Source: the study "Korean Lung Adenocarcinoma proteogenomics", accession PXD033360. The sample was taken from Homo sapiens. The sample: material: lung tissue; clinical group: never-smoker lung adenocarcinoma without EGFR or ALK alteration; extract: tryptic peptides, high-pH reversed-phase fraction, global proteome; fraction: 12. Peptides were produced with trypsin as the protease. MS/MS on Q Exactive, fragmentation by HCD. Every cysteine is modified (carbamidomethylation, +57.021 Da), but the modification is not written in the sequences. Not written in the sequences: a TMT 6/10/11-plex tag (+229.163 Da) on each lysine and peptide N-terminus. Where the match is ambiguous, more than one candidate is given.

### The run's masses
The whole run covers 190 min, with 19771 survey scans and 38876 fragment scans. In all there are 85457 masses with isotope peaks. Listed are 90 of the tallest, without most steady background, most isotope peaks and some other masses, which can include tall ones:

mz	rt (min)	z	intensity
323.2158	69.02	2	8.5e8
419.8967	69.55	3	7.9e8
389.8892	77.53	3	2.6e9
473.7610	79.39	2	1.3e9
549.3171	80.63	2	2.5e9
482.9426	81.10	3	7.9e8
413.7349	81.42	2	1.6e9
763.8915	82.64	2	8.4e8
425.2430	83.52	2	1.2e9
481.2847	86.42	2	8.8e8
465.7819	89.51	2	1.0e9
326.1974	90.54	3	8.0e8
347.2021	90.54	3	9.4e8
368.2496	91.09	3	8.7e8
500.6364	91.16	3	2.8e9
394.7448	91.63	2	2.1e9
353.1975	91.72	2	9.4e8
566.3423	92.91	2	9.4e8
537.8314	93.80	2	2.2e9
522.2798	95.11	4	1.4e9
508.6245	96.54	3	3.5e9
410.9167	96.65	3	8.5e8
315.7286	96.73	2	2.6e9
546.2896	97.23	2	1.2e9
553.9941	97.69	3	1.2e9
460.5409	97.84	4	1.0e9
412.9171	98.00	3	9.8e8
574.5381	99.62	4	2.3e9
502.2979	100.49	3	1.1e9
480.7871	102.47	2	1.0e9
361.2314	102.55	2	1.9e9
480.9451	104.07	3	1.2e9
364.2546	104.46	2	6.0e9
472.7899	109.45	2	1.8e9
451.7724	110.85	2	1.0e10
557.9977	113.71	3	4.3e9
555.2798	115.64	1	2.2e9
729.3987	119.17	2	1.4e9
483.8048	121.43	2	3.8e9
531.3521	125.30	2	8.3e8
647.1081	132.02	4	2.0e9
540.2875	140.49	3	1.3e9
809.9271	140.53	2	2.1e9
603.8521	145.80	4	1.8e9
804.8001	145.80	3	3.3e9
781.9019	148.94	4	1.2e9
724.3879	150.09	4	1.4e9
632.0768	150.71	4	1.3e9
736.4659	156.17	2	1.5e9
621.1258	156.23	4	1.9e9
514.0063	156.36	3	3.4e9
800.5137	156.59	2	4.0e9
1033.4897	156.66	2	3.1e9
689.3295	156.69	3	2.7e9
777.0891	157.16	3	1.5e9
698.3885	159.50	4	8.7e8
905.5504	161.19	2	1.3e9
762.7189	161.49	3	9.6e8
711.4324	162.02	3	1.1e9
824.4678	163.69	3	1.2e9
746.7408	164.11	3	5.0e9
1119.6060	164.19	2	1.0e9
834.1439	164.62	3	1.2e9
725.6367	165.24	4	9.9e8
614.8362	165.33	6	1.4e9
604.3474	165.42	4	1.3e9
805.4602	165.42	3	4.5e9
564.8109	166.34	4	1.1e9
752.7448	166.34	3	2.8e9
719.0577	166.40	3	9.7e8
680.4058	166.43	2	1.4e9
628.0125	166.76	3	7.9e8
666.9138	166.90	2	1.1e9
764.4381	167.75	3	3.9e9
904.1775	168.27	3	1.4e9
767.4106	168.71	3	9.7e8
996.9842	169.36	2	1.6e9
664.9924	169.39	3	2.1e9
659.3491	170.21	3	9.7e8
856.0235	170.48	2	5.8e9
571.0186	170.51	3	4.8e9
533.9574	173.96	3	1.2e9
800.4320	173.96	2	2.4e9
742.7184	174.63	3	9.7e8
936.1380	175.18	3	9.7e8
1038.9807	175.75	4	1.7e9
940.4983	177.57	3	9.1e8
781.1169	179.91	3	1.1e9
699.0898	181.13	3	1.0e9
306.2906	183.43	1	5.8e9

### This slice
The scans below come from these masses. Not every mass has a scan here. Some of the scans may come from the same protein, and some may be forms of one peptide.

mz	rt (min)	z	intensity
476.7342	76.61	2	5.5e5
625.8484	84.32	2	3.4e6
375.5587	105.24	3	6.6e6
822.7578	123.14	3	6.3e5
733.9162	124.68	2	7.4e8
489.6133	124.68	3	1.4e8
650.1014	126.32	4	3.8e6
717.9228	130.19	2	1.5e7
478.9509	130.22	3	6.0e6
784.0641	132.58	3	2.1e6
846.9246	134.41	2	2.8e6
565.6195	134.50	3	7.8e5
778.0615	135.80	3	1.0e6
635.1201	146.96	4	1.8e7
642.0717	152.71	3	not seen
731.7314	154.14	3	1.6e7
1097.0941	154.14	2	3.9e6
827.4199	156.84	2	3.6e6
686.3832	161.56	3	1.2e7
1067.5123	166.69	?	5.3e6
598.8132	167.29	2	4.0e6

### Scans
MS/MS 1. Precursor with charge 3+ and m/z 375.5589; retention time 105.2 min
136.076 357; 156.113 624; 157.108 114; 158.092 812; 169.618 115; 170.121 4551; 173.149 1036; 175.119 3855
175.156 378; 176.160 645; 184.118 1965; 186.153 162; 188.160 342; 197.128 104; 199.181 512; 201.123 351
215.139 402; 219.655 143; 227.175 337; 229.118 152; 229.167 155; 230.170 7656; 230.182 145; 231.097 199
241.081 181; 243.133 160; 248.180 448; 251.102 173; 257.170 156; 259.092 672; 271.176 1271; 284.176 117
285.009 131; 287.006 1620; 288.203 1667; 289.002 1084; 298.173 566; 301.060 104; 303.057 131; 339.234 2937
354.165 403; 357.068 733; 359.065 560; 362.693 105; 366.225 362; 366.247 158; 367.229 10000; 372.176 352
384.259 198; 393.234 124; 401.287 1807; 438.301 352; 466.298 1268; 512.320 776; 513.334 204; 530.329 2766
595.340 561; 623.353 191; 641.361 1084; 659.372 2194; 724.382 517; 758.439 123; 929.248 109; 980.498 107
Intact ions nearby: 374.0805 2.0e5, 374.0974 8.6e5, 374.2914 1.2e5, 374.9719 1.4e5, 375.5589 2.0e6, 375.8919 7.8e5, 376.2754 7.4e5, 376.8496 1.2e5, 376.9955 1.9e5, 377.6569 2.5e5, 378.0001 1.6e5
Match: HVEELLR
Estimated probability: 0.99
Competing matches: none in contention
From: Signal transducer and activator of transcription 5A (STAT5A, P42229) (or a close relative)
Matched peaks:
ion	m/z
y_1-18	157.108
y_1-17	158.092
y_1	175.119
b_1^2+	184.118
int. LL-28	199.181
int. VE-28	201.123
int. EL-28	215.139
int. LL	227.175
int. VE	229.118
whole tag	230.170
int. EE-28	231.097
int. EE-18	241.081
int. EL	243.133
int. EE	259.092
y_2-17	271.176
y_2	288.203
b_3^2+	298.173
a_1	339.234
int. EEL-18	354.165
b_4^2+	362.693
b_1	367.229
int. EEL	372.176
y_3-17	384.259
y_3	401.287
a_2	438.301
b_2	466.298
y_4-18	512.320
y_4	530.329
b_3	595.340
y_5-18	641.361
y_5	659.372
b_4	724.382
y_6	758.439

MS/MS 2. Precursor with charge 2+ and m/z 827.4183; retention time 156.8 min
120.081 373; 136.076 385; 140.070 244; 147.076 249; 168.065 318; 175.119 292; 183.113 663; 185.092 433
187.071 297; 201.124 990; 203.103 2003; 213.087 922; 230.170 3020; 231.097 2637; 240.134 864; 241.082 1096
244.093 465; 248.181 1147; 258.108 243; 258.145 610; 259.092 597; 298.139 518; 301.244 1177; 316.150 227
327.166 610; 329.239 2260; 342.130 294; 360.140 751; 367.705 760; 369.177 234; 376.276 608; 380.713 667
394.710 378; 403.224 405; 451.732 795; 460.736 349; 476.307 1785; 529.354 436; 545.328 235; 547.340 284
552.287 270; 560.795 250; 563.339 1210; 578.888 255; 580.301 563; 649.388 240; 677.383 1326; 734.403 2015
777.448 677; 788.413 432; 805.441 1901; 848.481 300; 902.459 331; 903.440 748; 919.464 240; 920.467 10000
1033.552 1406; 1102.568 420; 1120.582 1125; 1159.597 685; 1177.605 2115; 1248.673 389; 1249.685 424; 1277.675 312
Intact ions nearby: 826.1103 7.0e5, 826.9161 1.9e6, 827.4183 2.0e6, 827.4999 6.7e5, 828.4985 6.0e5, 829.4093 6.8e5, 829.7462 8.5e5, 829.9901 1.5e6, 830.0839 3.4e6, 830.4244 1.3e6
Match: VFSNGADLSGVTEE
Estimated probability: 0.90
Competing matches: none in contention
From: Alpha-1-antitrypsin (SERPINA1, P01009)
Matched peaks:
ion	m/z
F immonium	120.081
int. LS-18	183.113
int. AD	187.071
int. LS	201.124
int. TE-28	203.103
int. TE-18	213.087
whole tag	230.170
int. TE	231.097
int. LSG-18	240.134
int. GAD	244.093
int. LSG	258.145
y_2-18	259.092
int. DLS-18	298.139
a_1	301.244
int. DLS	316.150
b_1	329.239
y_3-18	360.140
b_2	476.307
b_3-18	545.328
b_3	563.339
a_4	649.388
b_4	677.383
b_5	734.403
a_6	777.448
b_6-17	788.413
b_6	805.441
b_7-18	902.459
b_7-17	903.440
b_7	920.467
b_8	1033.552
b_9-18	1102.568
b_9	1120.582
b_10-18	1159.597
b_10	1177.605

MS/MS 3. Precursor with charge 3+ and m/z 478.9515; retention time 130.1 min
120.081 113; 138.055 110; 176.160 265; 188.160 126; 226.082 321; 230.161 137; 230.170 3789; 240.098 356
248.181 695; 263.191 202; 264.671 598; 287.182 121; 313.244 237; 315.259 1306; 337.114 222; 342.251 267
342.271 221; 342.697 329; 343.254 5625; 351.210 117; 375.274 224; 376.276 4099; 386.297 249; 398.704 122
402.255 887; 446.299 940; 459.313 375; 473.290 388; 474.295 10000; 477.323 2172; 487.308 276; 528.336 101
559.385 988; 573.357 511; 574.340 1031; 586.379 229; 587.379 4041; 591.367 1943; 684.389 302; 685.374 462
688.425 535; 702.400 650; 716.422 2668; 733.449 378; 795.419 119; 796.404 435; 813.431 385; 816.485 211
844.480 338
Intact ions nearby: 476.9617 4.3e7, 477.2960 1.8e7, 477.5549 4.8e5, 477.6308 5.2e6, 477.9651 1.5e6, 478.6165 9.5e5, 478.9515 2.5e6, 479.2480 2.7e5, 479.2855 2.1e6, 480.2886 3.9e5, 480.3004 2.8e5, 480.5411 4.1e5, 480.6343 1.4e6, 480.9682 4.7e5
Match: LMIEQNTK
Estimated probability: 0.99
Competing matches: none in contention
From: Alpha-1-antitrypsin (SERPINA1, P01009)
Matched peaks:
ion	m/z
y_2-18^2+	230.161
whole tag	230.170
y_3-18^2+	287.182
a_1	315.259
b_1	343.254
y_4-18^2+	351.210
y_1	376.276
a_2	446.299
y_2-18	459.313
b_2	474.295
y_2	477.323
a_3	559.385
y_3-18	573.357
y_3-17	574.340
b_3	587.379
y_3	591.367
a_4	688.425
y_4-17	702.400
b_4	716.422
a_5	816.485
b_5	844.480

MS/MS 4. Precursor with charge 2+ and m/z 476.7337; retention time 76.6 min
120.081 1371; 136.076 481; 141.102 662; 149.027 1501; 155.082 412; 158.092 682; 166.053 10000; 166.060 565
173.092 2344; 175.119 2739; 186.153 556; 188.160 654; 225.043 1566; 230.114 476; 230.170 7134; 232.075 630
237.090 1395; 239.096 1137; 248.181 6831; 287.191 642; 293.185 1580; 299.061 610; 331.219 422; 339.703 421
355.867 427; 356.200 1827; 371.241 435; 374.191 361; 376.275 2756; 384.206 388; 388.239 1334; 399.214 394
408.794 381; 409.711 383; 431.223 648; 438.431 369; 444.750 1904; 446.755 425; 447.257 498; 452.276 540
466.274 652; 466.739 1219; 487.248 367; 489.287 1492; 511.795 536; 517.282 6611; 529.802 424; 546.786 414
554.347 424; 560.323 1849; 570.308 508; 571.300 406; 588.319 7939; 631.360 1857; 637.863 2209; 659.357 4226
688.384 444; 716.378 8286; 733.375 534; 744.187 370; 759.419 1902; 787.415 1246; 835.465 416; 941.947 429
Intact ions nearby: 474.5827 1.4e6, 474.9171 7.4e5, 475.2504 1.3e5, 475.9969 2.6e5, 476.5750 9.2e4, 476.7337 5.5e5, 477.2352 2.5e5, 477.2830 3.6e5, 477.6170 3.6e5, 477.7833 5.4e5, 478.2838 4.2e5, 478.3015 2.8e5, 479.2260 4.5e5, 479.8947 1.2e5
Match: GTEAAGAM(+15.99)
Estimated probability: 0.99
Competing matches: none in contention
From: Alpha-1-antitrypsin (SERPINA1, P01009)
Matched peaks:
ion	m/z
y_1	166.053
y_2-64	173.092
y_3-64	230.114
whole tag	230.170
y_2	237.090
b_1	287.191
b_2	388.239
a_3	489.287
b_3	517.282
a_4	560.323
b_4-18	570.308
b_4	588.319
a_5	631.360
b_5	659.357
a_6	688.384
b_6	716.378
a_7	759.419
b_7	787.415

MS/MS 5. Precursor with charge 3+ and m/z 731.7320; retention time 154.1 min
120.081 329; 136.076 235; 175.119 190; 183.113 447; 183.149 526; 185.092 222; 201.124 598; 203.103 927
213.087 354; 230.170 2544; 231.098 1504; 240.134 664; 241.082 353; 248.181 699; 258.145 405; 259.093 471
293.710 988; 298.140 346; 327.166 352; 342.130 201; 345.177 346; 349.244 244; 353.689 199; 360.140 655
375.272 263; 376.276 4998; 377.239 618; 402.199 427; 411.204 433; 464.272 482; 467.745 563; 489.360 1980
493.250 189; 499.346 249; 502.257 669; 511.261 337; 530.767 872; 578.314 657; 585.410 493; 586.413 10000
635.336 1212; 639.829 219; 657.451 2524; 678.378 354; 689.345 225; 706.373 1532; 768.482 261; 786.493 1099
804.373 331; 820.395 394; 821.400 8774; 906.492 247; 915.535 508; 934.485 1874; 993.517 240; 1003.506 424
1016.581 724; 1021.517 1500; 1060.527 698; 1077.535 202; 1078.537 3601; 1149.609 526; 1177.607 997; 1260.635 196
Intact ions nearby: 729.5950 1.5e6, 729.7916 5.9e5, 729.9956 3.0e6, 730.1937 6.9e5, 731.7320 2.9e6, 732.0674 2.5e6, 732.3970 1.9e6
Match: FSNGADLSGVTEEAPLK
Estimated probability: 0.99
Competing matches: none in contention
From: Alpha-1-antitrypsin (SERPINA1, P01009)
Matched peaks:
ion	m/z
F immonium	120.081
int. LS-18	183.113
int. LS	201.124
int. TE-28	203.103
int. TE-18	213.087
whole tag	230.170
int. TE	231.098
int. LSG-18	240.134
int. EE-18	241.082
int. LSG	258.145
int. EE	259.093
y_3^2+	293.710
int. EAP	298.140
int. TEE-18	342.130
int. SGVT	345.177
a_1	349.244
int. TEE	360.140
y_1	376.276
b_1	377.239
b_2	464.272
y_2	489.360
b_3	578.314
y_3	586.413
b_4	635.336
y_4	657.451
a_5	678.378
b_5-17	689.345
b_5	706.373
y_5-18	768.482
y_5	786.493
b_6-17	804.373
b_6	821.400
a_7	906.492
y_6	915.535
b_7	934.485
a_8	993.517
b_8-18	1003.506
y_7	1016.581
b_8	1021.517
b_9-18	1060.527
b_9	1078.537
a_10	1149.609
b_10	1177.607
b_11-18	1260.635

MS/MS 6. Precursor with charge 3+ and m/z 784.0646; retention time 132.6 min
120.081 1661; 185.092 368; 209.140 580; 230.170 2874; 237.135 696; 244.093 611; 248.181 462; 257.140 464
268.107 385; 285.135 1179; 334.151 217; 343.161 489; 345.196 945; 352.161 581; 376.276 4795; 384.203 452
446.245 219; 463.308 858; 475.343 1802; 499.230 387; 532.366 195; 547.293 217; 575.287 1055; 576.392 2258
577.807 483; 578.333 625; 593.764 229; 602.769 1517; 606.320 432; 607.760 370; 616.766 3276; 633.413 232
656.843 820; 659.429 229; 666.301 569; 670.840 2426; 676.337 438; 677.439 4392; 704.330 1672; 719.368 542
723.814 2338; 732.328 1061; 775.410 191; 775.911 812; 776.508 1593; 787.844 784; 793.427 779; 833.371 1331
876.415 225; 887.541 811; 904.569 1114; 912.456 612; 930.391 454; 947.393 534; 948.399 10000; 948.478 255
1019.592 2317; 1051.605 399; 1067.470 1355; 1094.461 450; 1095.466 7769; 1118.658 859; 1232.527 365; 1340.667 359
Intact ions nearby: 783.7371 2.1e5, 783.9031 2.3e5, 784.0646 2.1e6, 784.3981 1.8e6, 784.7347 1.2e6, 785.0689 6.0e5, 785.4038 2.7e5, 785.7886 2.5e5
Match: DTEEEDFHVDQVTTVK
Estimated probability: 0.99
Competing matches: none in contention
From: Alpha-1-antitrypsin (SERPINA1, P01009)
Matched peaks:
ion	m/z
F immonium	120.081
int. HV-28	209.140
whole tag	230.170
int. HV	237.135
int. DQ	244.093
int. FH-28	257.140
int. FH	285.135
int. VDQ	343.161
b_1	345.196
int. HVD	352.161
y_1	376.276
int. FHV	384.203
b_2	446.245
y_2	475.343
int. DFHV	499.230
a_3	547.293
b_3	575.287
y_3	576.392
b_8-18^2+	607.760
b_8^2+	616.766
y_4-18	659.429
b_9^2+	666.301
a_4	676.337
y_4	677.439
b_4	704.330
b_10^2+	723.814
y_5	776.508
b_11^2+	787.844
b_5	833.371
y_6-17	887.541
y_6	904.569
b_6-18	930.391
b_6	948.399
y_7	1019.592
a_7	1067.470
b_7	1095.466
y_8	1118.658
b_8	1232.527

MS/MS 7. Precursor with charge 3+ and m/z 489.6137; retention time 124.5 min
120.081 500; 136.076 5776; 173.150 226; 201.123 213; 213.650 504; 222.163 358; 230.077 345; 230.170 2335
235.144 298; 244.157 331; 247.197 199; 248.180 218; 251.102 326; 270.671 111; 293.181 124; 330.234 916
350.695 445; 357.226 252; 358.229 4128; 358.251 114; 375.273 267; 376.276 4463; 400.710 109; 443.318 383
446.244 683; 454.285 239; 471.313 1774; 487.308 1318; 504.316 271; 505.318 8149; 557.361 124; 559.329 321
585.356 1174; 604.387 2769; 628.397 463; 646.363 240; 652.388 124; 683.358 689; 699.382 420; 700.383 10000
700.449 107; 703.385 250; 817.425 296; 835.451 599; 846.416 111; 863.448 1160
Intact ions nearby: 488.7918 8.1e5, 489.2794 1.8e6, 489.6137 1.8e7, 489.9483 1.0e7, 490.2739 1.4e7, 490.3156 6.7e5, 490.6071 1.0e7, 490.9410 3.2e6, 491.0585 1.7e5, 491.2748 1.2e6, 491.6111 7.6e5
Match: QINDYVEK
Estimated probability: 0.99
Competing matches: none in contention
From: Alpha-1-antitrypsin (SERPINA1, P01009)
Matched peaks:
ion	m/z
Y immonium	136.076
int. ND	230.077
whole tag	230.170
y_2-18^2+	244.157
a_1	330.234
b_1	358.229
y_1	376.276
a_2	443.318
b_2-17	454.285
b_2	471.313
y_2-18	487.308
y_2	505.318
a_3	557.361
b_3	585.356
y_3	604.387
b_4-17	683.358
b_4	700.383
a_5	835.451
b_5-17	846.416
b_5	863.448

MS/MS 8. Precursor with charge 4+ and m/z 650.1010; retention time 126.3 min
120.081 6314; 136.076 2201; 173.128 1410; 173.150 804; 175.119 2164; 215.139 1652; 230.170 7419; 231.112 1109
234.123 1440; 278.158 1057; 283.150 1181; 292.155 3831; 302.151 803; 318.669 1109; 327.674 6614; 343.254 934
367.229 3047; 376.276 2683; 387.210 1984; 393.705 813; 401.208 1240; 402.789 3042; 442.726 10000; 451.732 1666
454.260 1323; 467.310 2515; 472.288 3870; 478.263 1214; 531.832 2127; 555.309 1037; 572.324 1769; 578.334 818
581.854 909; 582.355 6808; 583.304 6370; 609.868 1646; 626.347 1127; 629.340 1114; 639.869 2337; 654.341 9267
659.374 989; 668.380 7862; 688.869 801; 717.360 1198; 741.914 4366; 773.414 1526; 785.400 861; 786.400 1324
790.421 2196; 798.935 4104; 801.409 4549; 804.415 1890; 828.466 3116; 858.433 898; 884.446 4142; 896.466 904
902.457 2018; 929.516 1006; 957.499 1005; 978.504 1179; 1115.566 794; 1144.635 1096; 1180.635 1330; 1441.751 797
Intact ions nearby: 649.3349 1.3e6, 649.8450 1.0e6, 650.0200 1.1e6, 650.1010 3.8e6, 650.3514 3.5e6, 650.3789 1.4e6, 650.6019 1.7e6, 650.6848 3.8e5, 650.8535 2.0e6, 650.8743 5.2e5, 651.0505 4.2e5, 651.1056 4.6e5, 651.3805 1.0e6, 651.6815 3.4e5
Match: HSEAFTVNFGDTEEAKK
Estimated probability: 0.99
Competing matches: none in contention
From: Alpha-1-antitrypsin (SERPINA1, P01009)
Matched peaks:
ion	m/z
F immonium	120.081
whole tag	230.170
b_3-18^2+	283.150
b_3^2+	292.155
b_4-18^2+	318.669
b_4^2+	327.674
b_1	367.229
y_1	376.276
b_5^2+	401.208
y_3^2+	402.789
b_6-18^2+	442.726
b_6^2+	451.732
b_2	454.260
y_4^2+	467.310
y_5^2+	531.832
a_3	555.309
y_6^2+	582.355
b_3	583.304
a_4	626.347
y_7^2+	639.869
b_4	654.341
y_8-18^2+	659.374
y_8^2+	668.380
y_9^2+	741.914
a_5	773.414
y_10-17^2+	790.421
y_10^2+	798.935
b_5	801.409
b_6-18	884.446
b_6	902.457
b_8	1115.566

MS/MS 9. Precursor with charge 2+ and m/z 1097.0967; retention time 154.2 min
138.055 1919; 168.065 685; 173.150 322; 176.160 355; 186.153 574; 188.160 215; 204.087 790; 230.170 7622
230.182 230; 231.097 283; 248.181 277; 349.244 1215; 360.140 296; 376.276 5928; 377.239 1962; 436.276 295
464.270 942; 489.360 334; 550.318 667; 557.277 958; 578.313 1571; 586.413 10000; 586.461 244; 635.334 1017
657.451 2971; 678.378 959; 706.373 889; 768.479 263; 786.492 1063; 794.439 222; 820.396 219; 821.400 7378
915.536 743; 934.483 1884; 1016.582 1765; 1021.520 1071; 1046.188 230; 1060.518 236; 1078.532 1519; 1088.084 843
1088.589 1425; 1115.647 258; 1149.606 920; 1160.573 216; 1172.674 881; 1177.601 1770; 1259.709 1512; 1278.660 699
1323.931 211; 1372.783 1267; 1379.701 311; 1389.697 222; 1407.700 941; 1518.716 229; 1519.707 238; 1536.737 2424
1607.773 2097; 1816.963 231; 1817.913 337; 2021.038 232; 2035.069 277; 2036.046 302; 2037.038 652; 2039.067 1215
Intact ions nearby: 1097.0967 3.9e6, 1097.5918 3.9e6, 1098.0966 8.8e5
The same neutral mass as scan 5, at another charge and at about the same time. Recurring here: that scan's b_10, y_1, y_2, y_3, y_4, y_5, y_6 and y_7.
Match: FSNGADLSGVTEEAPLK
Estimated probability: 0.99
Competing matches: none in contention
From: Alpha-1-antitrypsin (SERPINA1, P01009)
Matched peaks:
ion	m/z
whole tag	230.170
int. TE	231.097
a_1	349.244
int. TEE	360.140
y_1	376.276
b_1	377.239
a_2	436.276
b_2	464.270
y_2	489.360
a_3	550.318
b_3	578.313
y_3	586.413
b_4	635.334
y_4	657.451
a_5	678.378
b_5	706.373
y_5-18	768.479
y_5	786.492
b_6	821.400
y_6	915.536
b_7	934.483
y_7	1016.582
b_8	1021.520
b_9-18	1060.518
b_9	1078.532
prec-18^2+	1088.084
prec-17^2+	1088.589
y_8	1115.647
a_10	1149.606
b_10-17	1160.573
y_9	1172.674
b_10	1177.601
y_10	1259.709
b_11	1278.660
y_11	1372.783
a_12	1379.701
b_12-18	1389.697
b_12	1407.700
b_13-18	1518.716
b_13-17	1519.707
b_13	1536.737
b_14	1607.773
y_16	1816.963
b_16	1817.913

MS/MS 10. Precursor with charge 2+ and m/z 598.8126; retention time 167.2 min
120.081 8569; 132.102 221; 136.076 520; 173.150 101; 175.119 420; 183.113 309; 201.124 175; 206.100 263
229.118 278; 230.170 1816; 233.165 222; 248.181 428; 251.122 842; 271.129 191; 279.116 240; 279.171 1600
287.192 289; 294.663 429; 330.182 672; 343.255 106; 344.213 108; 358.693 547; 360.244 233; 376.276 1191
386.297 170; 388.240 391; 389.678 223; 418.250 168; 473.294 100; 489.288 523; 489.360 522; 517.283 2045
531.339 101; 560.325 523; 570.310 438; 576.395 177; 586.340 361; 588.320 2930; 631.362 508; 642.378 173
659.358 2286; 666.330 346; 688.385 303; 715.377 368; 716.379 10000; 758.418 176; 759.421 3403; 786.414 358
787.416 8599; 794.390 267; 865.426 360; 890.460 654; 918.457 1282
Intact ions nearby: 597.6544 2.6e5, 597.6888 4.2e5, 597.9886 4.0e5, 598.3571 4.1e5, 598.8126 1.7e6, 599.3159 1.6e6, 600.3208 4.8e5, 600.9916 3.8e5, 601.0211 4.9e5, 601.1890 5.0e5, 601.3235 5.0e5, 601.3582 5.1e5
Relative to scan 4, the neutral mass is about 244.16 Da heavier. The peaks in common include scan 4's b_1, b_2, b_3, b_4, b_5, b_6 and b_7.
Match: GTEAAGAMFL
Estimated probability: 0.99
Competing matches: none in contention
From: Alpha-1-antitrypsin (SERPINA1, P01009)
Matched peaks:
ion	m/z
F immonium	120.081
y_1	132.102
whole tag	230.170
int. MF-28	251.122
int. MF	279.116
y_2	279.171
b_1	287.192
a_2	360.244
b_2	388.240
a_3	489.288
b_3	517.283
a_4	560.325
b_4-18	570.310
b_4	588.320
a_5	631.362
b_5	659.358
a_6	688.385
b_6	716.379
a_7	759.421
b_7	787.416
a_8	890.460
b_8	918.457

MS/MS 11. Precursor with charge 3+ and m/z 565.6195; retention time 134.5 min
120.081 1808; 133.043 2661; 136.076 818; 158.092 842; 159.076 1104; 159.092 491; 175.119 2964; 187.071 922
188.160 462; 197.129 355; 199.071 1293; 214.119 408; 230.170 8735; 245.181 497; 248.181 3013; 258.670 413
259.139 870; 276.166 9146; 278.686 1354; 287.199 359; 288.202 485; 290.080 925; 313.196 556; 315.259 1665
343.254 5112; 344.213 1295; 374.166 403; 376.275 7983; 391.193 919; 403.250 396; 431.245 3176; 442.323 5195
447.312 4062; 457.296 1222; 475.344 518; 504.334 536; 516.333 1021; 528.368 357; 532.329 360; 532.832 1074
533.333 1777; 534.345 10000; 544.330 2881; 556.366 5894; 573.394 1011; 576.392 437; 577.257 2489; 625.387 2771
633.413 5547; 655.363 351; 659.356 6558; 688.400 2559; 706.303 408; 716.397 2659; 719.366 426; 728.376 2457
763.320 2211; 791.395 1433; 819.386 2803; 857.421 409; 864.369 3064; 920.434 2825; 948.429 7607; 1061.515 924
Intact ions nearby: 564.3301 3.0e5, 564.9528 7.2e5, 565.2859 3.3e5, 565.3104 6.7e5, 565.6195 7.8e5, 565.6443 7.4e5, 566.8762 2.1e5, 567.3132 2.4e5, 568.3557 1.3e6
Match: LVNCLTGEGEDTR as its M+2 isotope
Estimated probability: 0.99
Competing matches: none in contention
From: Calcium and integrin-binding protein 1 (CIB1, Q99828)
Matched peaks:
ion	m/z
C(cam) immonium	133.043
y_1-17	158.092
y_1	175.119
whole tag	230.170
y_2-17	259.139
y_2	276.166
a_1	315.259
b_1	343.254
y_3-17	374.166
y_3	391.193
b_2	442.323
a_3	528.368
b_3	556.366
y_5	577.257
a_4	688.400
y_6	706.303
b_4	716.397
y_7	763.320
y_8	864.369

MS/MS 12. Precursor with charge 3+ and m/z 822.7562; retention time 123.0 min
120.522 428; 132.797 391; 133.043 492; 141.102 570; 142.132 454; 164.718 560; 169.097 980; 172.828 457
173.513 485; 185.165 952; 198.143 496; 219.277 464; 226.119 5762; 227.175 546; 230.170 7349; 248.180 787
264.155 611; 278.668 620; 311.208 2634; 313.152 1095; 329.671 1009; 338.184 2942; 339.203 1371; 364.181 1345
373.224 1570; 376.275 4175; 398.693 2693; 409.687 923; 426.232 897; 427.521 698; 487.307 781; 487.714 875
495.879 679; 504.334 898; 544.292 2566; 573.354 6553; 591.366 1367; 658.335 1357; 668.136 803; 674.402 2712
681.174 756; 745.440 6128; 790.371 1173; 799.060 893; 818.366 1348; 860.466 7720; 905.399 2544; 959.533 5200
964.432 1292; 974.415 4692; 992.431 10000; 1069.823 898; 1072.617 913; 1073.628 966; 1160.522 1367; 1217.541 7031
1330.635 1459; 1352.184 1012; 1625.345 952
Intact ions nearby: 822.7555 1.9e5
Match: EANNCSSPAGILVDAM(+15.99)SQK
Estimated probability: 0.90
Competing matches: none in contention
From: Signal transducer and activator of transcription 5A (STAT5A, P42229)
Matched peaks:
ion	m/z
C(cam) immonium	133.043
int. PAG	226.119
whole tag	230.170
int. SPAG	313.152
int. PAGI	339.203
y_1	376.275
y_2-17	487.307
y_2	504.334
b_3	544.292
y_3-18	573.354
y_3	591.366
b_4	658.335
y_4-64	674.402
y_5-64	745.440
a_5	790.371
b_5	818.366
y_6-64	860.466
b_6	905.399
y_7-64	959.533
a_7	964.432
b_7-18	974.415
b_7	992.431
y_8-64	1072.617
y_8-64 M+1	1073.628
b_9	1160.522
b_10	1217.541
b_11	1330.635

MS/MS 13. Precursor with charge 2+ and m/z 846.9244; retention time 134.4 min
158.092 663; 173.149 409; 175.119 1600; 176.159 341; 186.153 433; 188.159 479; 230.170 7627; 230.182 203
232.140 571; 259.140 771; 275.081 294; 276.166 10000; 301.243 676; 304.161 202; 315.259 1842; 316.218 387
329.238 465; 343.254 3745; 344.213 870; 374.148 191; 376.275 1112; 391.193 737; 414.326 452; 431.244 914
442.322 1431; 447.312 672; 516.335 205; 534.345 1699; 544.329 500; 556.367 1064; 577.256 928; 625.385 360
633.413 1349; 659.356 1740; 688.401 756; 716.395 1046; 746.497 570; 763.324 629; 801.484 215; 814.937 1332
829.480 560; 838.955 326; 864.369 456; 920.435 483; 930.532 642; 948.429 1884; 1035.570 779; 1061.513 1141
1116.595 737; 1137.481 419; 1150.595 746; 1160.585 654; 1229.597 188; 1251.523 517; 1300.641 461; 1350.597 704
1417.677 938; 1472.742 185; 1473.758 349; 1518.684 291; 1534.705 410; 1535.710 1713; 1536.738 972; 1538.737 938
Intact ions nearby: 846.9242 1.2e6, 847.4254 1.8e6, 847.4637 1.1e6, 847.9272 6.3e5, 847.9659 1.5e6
Match: LVNCLTGEGEDTR
Estimated probability: 0.99
Competing matches: none in contention
From: Calcium and integrin-binding protein 1 (CIB1, Q99828)
Matched peaks:
ion	m/z
y_1-17	158.092
y_1	175.119
whole tag	230.170
y_2-17	259.140
int. NC	275.081
y_2	276.166
a_1	315.259
b_1	343.254
int. VNC	374.148
y_3	391.193
a_2	414.326
b_2	442.322
b_3	556.367
y_5	577.256
a_4	688.401
b_4	716.395
y_7	763.324
a_5	801.484
b_5	829.480
y_8	864.369
b_6	930.532
b_8	1116.595
y_10	1137.481
y_11	1251.523
y_12	1350.597
b_11	1417.677
Another precursor seems to contribute: NSLDCEIVSAK, charge 2, m/z 847.46; its peaks: y_1 376.275, b_2 431.244, y_2 447.312, y_3 534.345, b_3 544.329, y_4 633.413, b_4 659.356, y_5 746.497, b_6 948.429, y_7 1035.570, b_7 1061.513, y_8 1150.595, b_8 1160.585

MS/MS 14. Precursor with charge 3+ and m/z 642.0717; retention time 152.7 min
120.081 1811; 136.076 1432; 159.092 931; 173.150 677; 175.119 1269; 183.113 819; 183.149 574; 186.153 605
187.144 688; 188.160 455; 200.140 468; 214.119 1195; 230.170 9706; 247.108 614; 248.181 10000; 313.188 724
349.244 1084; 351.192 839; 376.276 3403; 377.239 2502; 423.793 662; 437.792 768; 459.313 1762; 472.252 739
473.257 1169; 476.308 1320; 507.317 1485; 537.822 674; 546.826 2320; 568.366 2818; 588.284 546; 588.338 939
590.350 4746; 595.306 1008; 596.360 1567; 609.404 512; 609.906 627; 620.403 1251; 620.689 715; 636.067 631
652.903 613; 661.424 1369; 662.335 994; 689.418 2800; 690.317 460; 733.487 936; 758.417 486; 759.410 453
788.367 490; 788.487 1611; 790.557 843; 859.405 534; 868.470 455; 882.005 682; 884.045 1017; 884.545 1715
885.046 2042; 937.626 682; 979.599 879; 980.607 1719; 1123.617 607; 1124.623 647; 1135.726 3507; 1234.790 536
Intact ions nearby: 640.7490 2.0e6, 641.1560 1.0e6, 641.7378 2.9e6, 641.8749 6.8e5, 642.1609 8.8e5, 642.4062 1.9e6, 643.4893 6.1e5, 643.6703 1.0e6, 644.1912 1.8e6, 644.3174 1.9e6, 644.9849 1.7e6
Match: FVNVVPTFGKK as its M+1 isotope
Estimated probability: 0.90
Competing matches: none in contention
Matched peaks:
ion	m/z
F immonium	120.081
whole tag	230.170
int. VNV	313.188
a_1	349.244
y_1	376.276
b_1	377.239
b_2	476.308
y_6^2+	568.366
b_3	590.350
prec-17^3+	636.067
a_4	661.424
b_4	689.418
b_5	788.487
y_3	790.557
y_4	937.626
y_6	1135.726
y_7	1234.790

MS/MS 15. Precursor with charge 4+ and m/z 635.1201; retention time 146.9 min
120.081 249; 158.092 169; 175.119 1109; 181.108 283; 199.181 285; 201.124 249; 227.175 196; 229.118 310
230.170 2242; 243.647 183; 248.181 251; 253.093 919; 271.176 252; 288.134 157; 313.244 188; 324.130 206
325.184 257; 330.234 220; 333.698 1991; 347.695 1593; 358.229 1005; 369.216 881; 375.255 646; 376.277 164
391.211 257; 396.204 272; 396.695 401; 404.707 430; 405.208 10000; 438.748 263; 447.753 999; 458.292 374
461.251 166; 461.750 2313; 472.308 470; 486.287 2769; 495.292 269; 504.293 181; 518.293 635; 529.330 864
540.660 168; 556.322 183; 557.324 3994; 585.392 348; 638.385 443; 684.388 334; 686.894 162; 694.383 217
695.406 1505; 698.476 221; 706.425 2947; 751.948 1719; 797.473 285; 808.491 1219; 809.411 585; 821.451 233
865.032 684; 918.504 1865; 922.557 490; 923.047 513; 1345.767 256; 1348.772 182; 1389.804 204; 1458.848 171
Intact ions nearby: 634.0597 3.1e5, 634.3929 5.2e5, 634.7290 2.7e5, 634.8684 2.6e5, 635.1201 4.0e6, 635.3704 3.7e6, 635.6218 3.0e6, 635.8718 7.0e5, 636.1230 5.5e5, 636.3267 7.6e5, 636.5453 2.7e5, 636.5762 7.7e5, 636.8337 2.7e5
Match: QQAHDLLINKPDGTFLLR
Estimated probability: 0.99
Competing matches: none in contention
From: Signal transducer and activator of transcription 5A (STAT5A, P42229) (or a close relative)
Matched peaks:
ion	m/z
F immonium	120.081
y_1-17	158.092
y_1	175.119
int. LL-28	199.181
int. DL-28	201.124
int. LL	227.175
int. DL	229.118
whole tag	230.170
int. HD	253.093
y_2-17	271.176
int. AHD	324.130
a_1	330.234
b_4^2+	347.695
b_1	358.229
b_5-18^2+	396.204
b_5-17^2+	396.695
b_5^2+	405.208
a_2	458.292
b_6^2+	461.750
int. NK	472.308
b_2	486.287
b_7^2+	518.293
a_3	529.330
b_10^3+	540.660
b_3	557.324
int. INK	585.392
y_9^2+	638.385
int. NKPD	684.388
y_10-17^2+	686.894
b_4	694.383
y_10^2+	695.406
int. LINK	698.476
y_6	706.425
y_11^2+	751.948
y_12^2+	808.491
b_5	809.411
y_7	821.451
y_13^2+	865.032
y_8	918.504
y_10	1389.804

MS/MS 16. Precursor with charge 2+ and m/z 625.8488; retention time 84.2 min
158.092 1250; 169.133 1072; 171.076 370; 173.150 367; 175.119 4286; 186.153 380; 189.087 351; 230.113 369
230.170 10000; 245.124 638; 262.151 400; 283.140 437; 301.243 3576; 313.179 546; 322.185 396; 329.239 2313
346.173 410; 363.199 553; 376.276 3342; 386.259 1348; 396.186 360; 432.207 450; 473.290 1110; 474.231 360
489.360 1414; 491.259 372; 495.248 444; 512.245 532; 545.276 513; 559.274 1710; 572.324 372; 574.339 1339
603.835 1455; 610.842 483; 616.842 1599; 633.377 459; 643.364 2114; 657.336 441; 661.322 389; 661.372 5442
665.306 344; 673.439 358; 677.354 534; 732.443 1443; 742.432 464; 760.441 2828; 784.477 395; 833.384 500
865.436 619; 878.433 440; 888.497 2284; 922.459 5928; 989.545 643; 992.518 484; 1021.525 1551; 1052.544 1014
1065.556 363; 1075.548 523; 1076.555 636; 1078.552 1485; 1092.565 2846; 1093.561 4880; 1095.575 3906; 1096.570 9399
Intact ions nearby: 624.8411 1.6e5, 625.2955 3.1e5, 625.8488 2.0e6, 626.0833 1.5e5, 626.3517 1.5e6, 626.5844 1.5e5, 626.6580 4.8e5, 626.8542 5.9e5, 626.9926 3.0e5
Match: VGSTSVQTSR
Estimated probability: 0.99
Competing matches: none in contention
From: Complement C1s subcomponent (C1S, P09871)
Matched peaks:
ion	m/z
y_1-17	158.092
int. ST-18	171.076
y_1	175.119
int. ST	189.087
int. QT	230.113
whole tag	230.170
y_2-17	245.124
y_2	262.151
a_1	301.243
b_1	329.239
y_3-17	346.173
y_3	363.199
b_2	386.259
b_3	473.290
y_4-17	474.231
y_4	491.259
b_4	574.339
prec-18^2+	616.842
a_5	633.377
b_5-18	643.364
b_5	661.372
y_6	677.354
a_6	732.443
b_6-18	742.432
b_6	760.441
y_8	865.436
b_7	888.497
y_9	922.459
b_8	989.545

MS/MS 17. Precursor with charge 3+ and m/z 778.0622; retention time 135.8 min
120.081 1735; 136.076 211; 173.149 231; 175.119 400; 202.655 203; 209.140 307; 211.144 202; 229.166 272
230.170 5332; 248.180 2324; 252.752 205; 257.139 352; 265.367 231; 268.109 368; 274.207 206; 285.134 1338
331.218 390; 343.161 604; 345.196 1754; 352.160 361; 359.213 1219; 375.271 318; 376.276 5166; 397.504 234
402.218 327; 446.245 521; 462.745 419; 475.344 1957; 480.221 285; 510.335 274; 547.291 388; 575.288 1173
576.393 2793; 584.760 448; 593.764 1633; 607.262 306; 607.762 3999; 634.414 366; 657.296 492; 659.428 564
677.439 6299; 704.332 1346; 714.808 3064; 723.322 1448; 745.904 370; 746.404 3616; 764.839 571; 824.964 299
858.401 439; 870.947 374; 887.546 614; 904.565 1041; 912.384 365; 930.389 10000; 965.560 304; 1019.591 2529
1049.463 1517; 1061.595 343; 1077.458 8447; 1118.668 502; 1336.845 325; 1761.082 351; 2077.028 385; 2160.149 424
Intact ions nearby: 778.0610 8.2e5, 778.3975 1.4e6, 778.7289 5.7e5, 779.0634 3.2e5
Against scan 6, this peptide measures about 18.01 Da lighter. The peaks in common include that scan's b_4, y_1, y_2, y_3, y_4, y_6, y_7 and y_8. Shifted by that mass, divided by the ion's charge: that scan's b_6 to 930.389, b_7 to 1077.458, b_8^2+ to 607.762, b_9^2+ to 657.296, b_10^2+ to 714.808.
Match: DTEEED(-18.01)FHVDQVTTVK
Estimated probability: 0.55
Competing matches: DTEEE(-18.01)DFHVDQVTTVK (prob. 0.35)
These differ only in where the modification sits.
From: Alpha-1-antitrypsin (SERPINA1, P01009)
Matched peaks for the leading candidate:
ion	m/z
F immonium	120.081
whole tag	230.170
int. FH-28	257.139
int. FH	285.134
int. VDQ	343.161
b_1	345.196
int. HVD	352.160
y_1	376.276
b_2	446.245
y_2	475.344
int. HVDQ	480.221
a_3	547.291
b_3	575.288
y_3	576.393
b_8^2+	607.762
b_9^2+	657.296
y_4-18	659.428
y_4	677.439
b_4	704.332
b_10^2+	714.808
y_6-17	887.546
y_6	904.565
b_6-18	912.384
b_6	930.389
y_7	1019.591
a_7	1049.463
b_7	1077.458
y_8	1118.668

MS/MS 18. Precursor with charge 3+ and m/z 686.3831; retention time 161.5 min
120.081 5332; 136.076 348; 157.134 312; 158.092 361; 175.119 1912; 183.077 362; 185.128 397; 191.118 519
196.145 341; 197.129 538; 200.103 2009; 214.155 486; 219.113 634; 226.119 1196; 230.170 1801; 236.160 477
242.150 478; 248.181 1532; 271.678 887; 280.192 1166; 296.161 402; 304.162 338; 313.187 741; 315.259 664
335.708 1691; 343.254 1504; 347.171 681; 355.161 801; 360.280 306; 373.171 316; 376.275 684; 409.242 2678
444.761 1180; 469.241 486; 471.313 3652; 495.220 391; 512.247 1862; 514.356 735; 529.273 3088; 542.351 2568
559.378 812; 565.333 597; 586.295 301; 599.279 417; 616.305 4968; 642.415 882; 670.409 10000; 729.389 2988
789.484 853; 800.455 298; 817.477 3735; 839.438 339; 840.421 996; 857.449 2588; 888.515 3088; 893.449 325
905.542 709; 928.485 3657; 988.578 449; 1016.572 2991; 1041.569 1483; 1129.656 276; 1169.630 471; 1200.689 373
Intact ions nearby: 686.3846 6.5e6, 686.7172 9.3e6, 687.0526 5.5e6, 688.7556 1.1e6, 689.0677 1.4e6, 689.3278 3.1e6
Match: IQAQFAQLAQLSPQER
Estimated probability: 0.99
Competing matches: none in contention
From: Signal transducer and activator of transcription 5A (STAT5A, P42229)
Matched peaks:
ion	m/z
F immonium	120.081
int. LA-28	157.134
y_1-17	158.092
y_1	175.119
int. LA	185.128
int. FA-28	191.118
int. QA	200.103
int. QL-28	214.155
int. FA	219.113
int. PQ	226.119
whole tag	230.170
int. QL	242.150
y_2	304.162
int. AQL	313.187
a_1	315.259
b_1	343.254
int. AQF	347.171
int. PQE	355.161
b_2	471.313
y_4-17	512.247
a_3	514.356
y_4	529.273
b_3	542.351
y_5-17	599.279
y_5	616.305
a_4	642.415
b_4	670.409
y_6	729.389
a_5	789.484
b_5-17	800.455
b_5	817.477
y_7-18	839.438
y_7-17	840.421
y_7	857.449
b_6	888.515
y_8	928.485
a_7	988.578
b_7	1016.572
y_9	1041.569
b_8	1129.656
y_10	1169.630
b_9	1200.689

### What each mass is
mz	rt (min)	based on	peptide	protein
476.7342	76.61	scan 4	GTEAAGAM(+15.99)	SERPINA1
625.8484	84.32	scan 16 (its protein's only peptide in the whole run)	VGSTSVQTSR	C1S (rests on one peptide)
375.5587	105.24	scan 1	HVEELLR	STAT5A (or a close relative)
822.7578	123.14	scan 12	EANNCSSPAGILVDAM(+15.99)SQK	STAT5A
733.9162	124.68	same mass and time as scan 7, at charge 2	QINDYVEK	SERPINA1
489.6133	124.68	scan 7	QINDYVEK	SERPINA1
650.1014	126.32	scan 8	HSEAFTVNFGDTEEAKK	SERPINA1
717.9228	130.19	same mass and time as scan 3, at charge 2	LMIEQNTK	SERPINA1
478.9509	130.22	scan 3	LMIEQNTK	SERPINA1
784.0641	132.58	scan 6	DTEEEDFHVDQVTTVK	SERPINA1
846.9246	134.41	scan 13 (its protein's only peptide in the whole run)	LVNCLTGEGEDTR	CIB1 (rests on one peptide)
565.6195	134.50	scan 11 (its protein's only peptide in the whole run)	LVNCLTGEGEDTR as its M+2 isotope	CIB1 (rests on one peptide)
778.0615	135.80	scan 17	DTEEED(-18.01)FHVDQVTTVK (site uncertain)	SERPINA1
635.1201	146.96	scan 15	QQAHDLLINKPDGTFLLR	STAT5A (or a close relative)
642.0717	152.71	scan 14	FVNVVPTFGKK as its M+1 isotope	-
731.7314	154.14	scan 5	FSNGADLSGVTEEAPLK	SERPINA1
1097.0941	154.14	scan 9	FSNGADLSGVTEEAPLK	SERPINA1
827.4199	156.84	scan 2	VFSNGADLSGVTEE	SERPINA1
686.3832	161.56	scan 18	IQAQFAQLAQLSPQER	STAT5A
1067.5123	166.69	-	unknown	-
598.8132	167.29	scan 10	GTEAAGAMFL	SERPINA1

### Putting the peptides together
- Scans 1, 12, 15 and 18: 4 peptides of Signal transducer and activator of transcription 5A (STAT5A, P42229). These scans cover residues 122-140, 182-197, 601-618 and 763-769 of its 794 residues. 2 of the peptides could also come from a close relative.
- Scans 2, 3, 4, 5, 6, 7, 8, 9, 10 and 17: 8 peptides of Alpha-1-antitrypsin (SERPINA1, P01009). These scans cover residues 163-187, 226-241, 335-352, 368-377 and 397-404 of its 418 residues.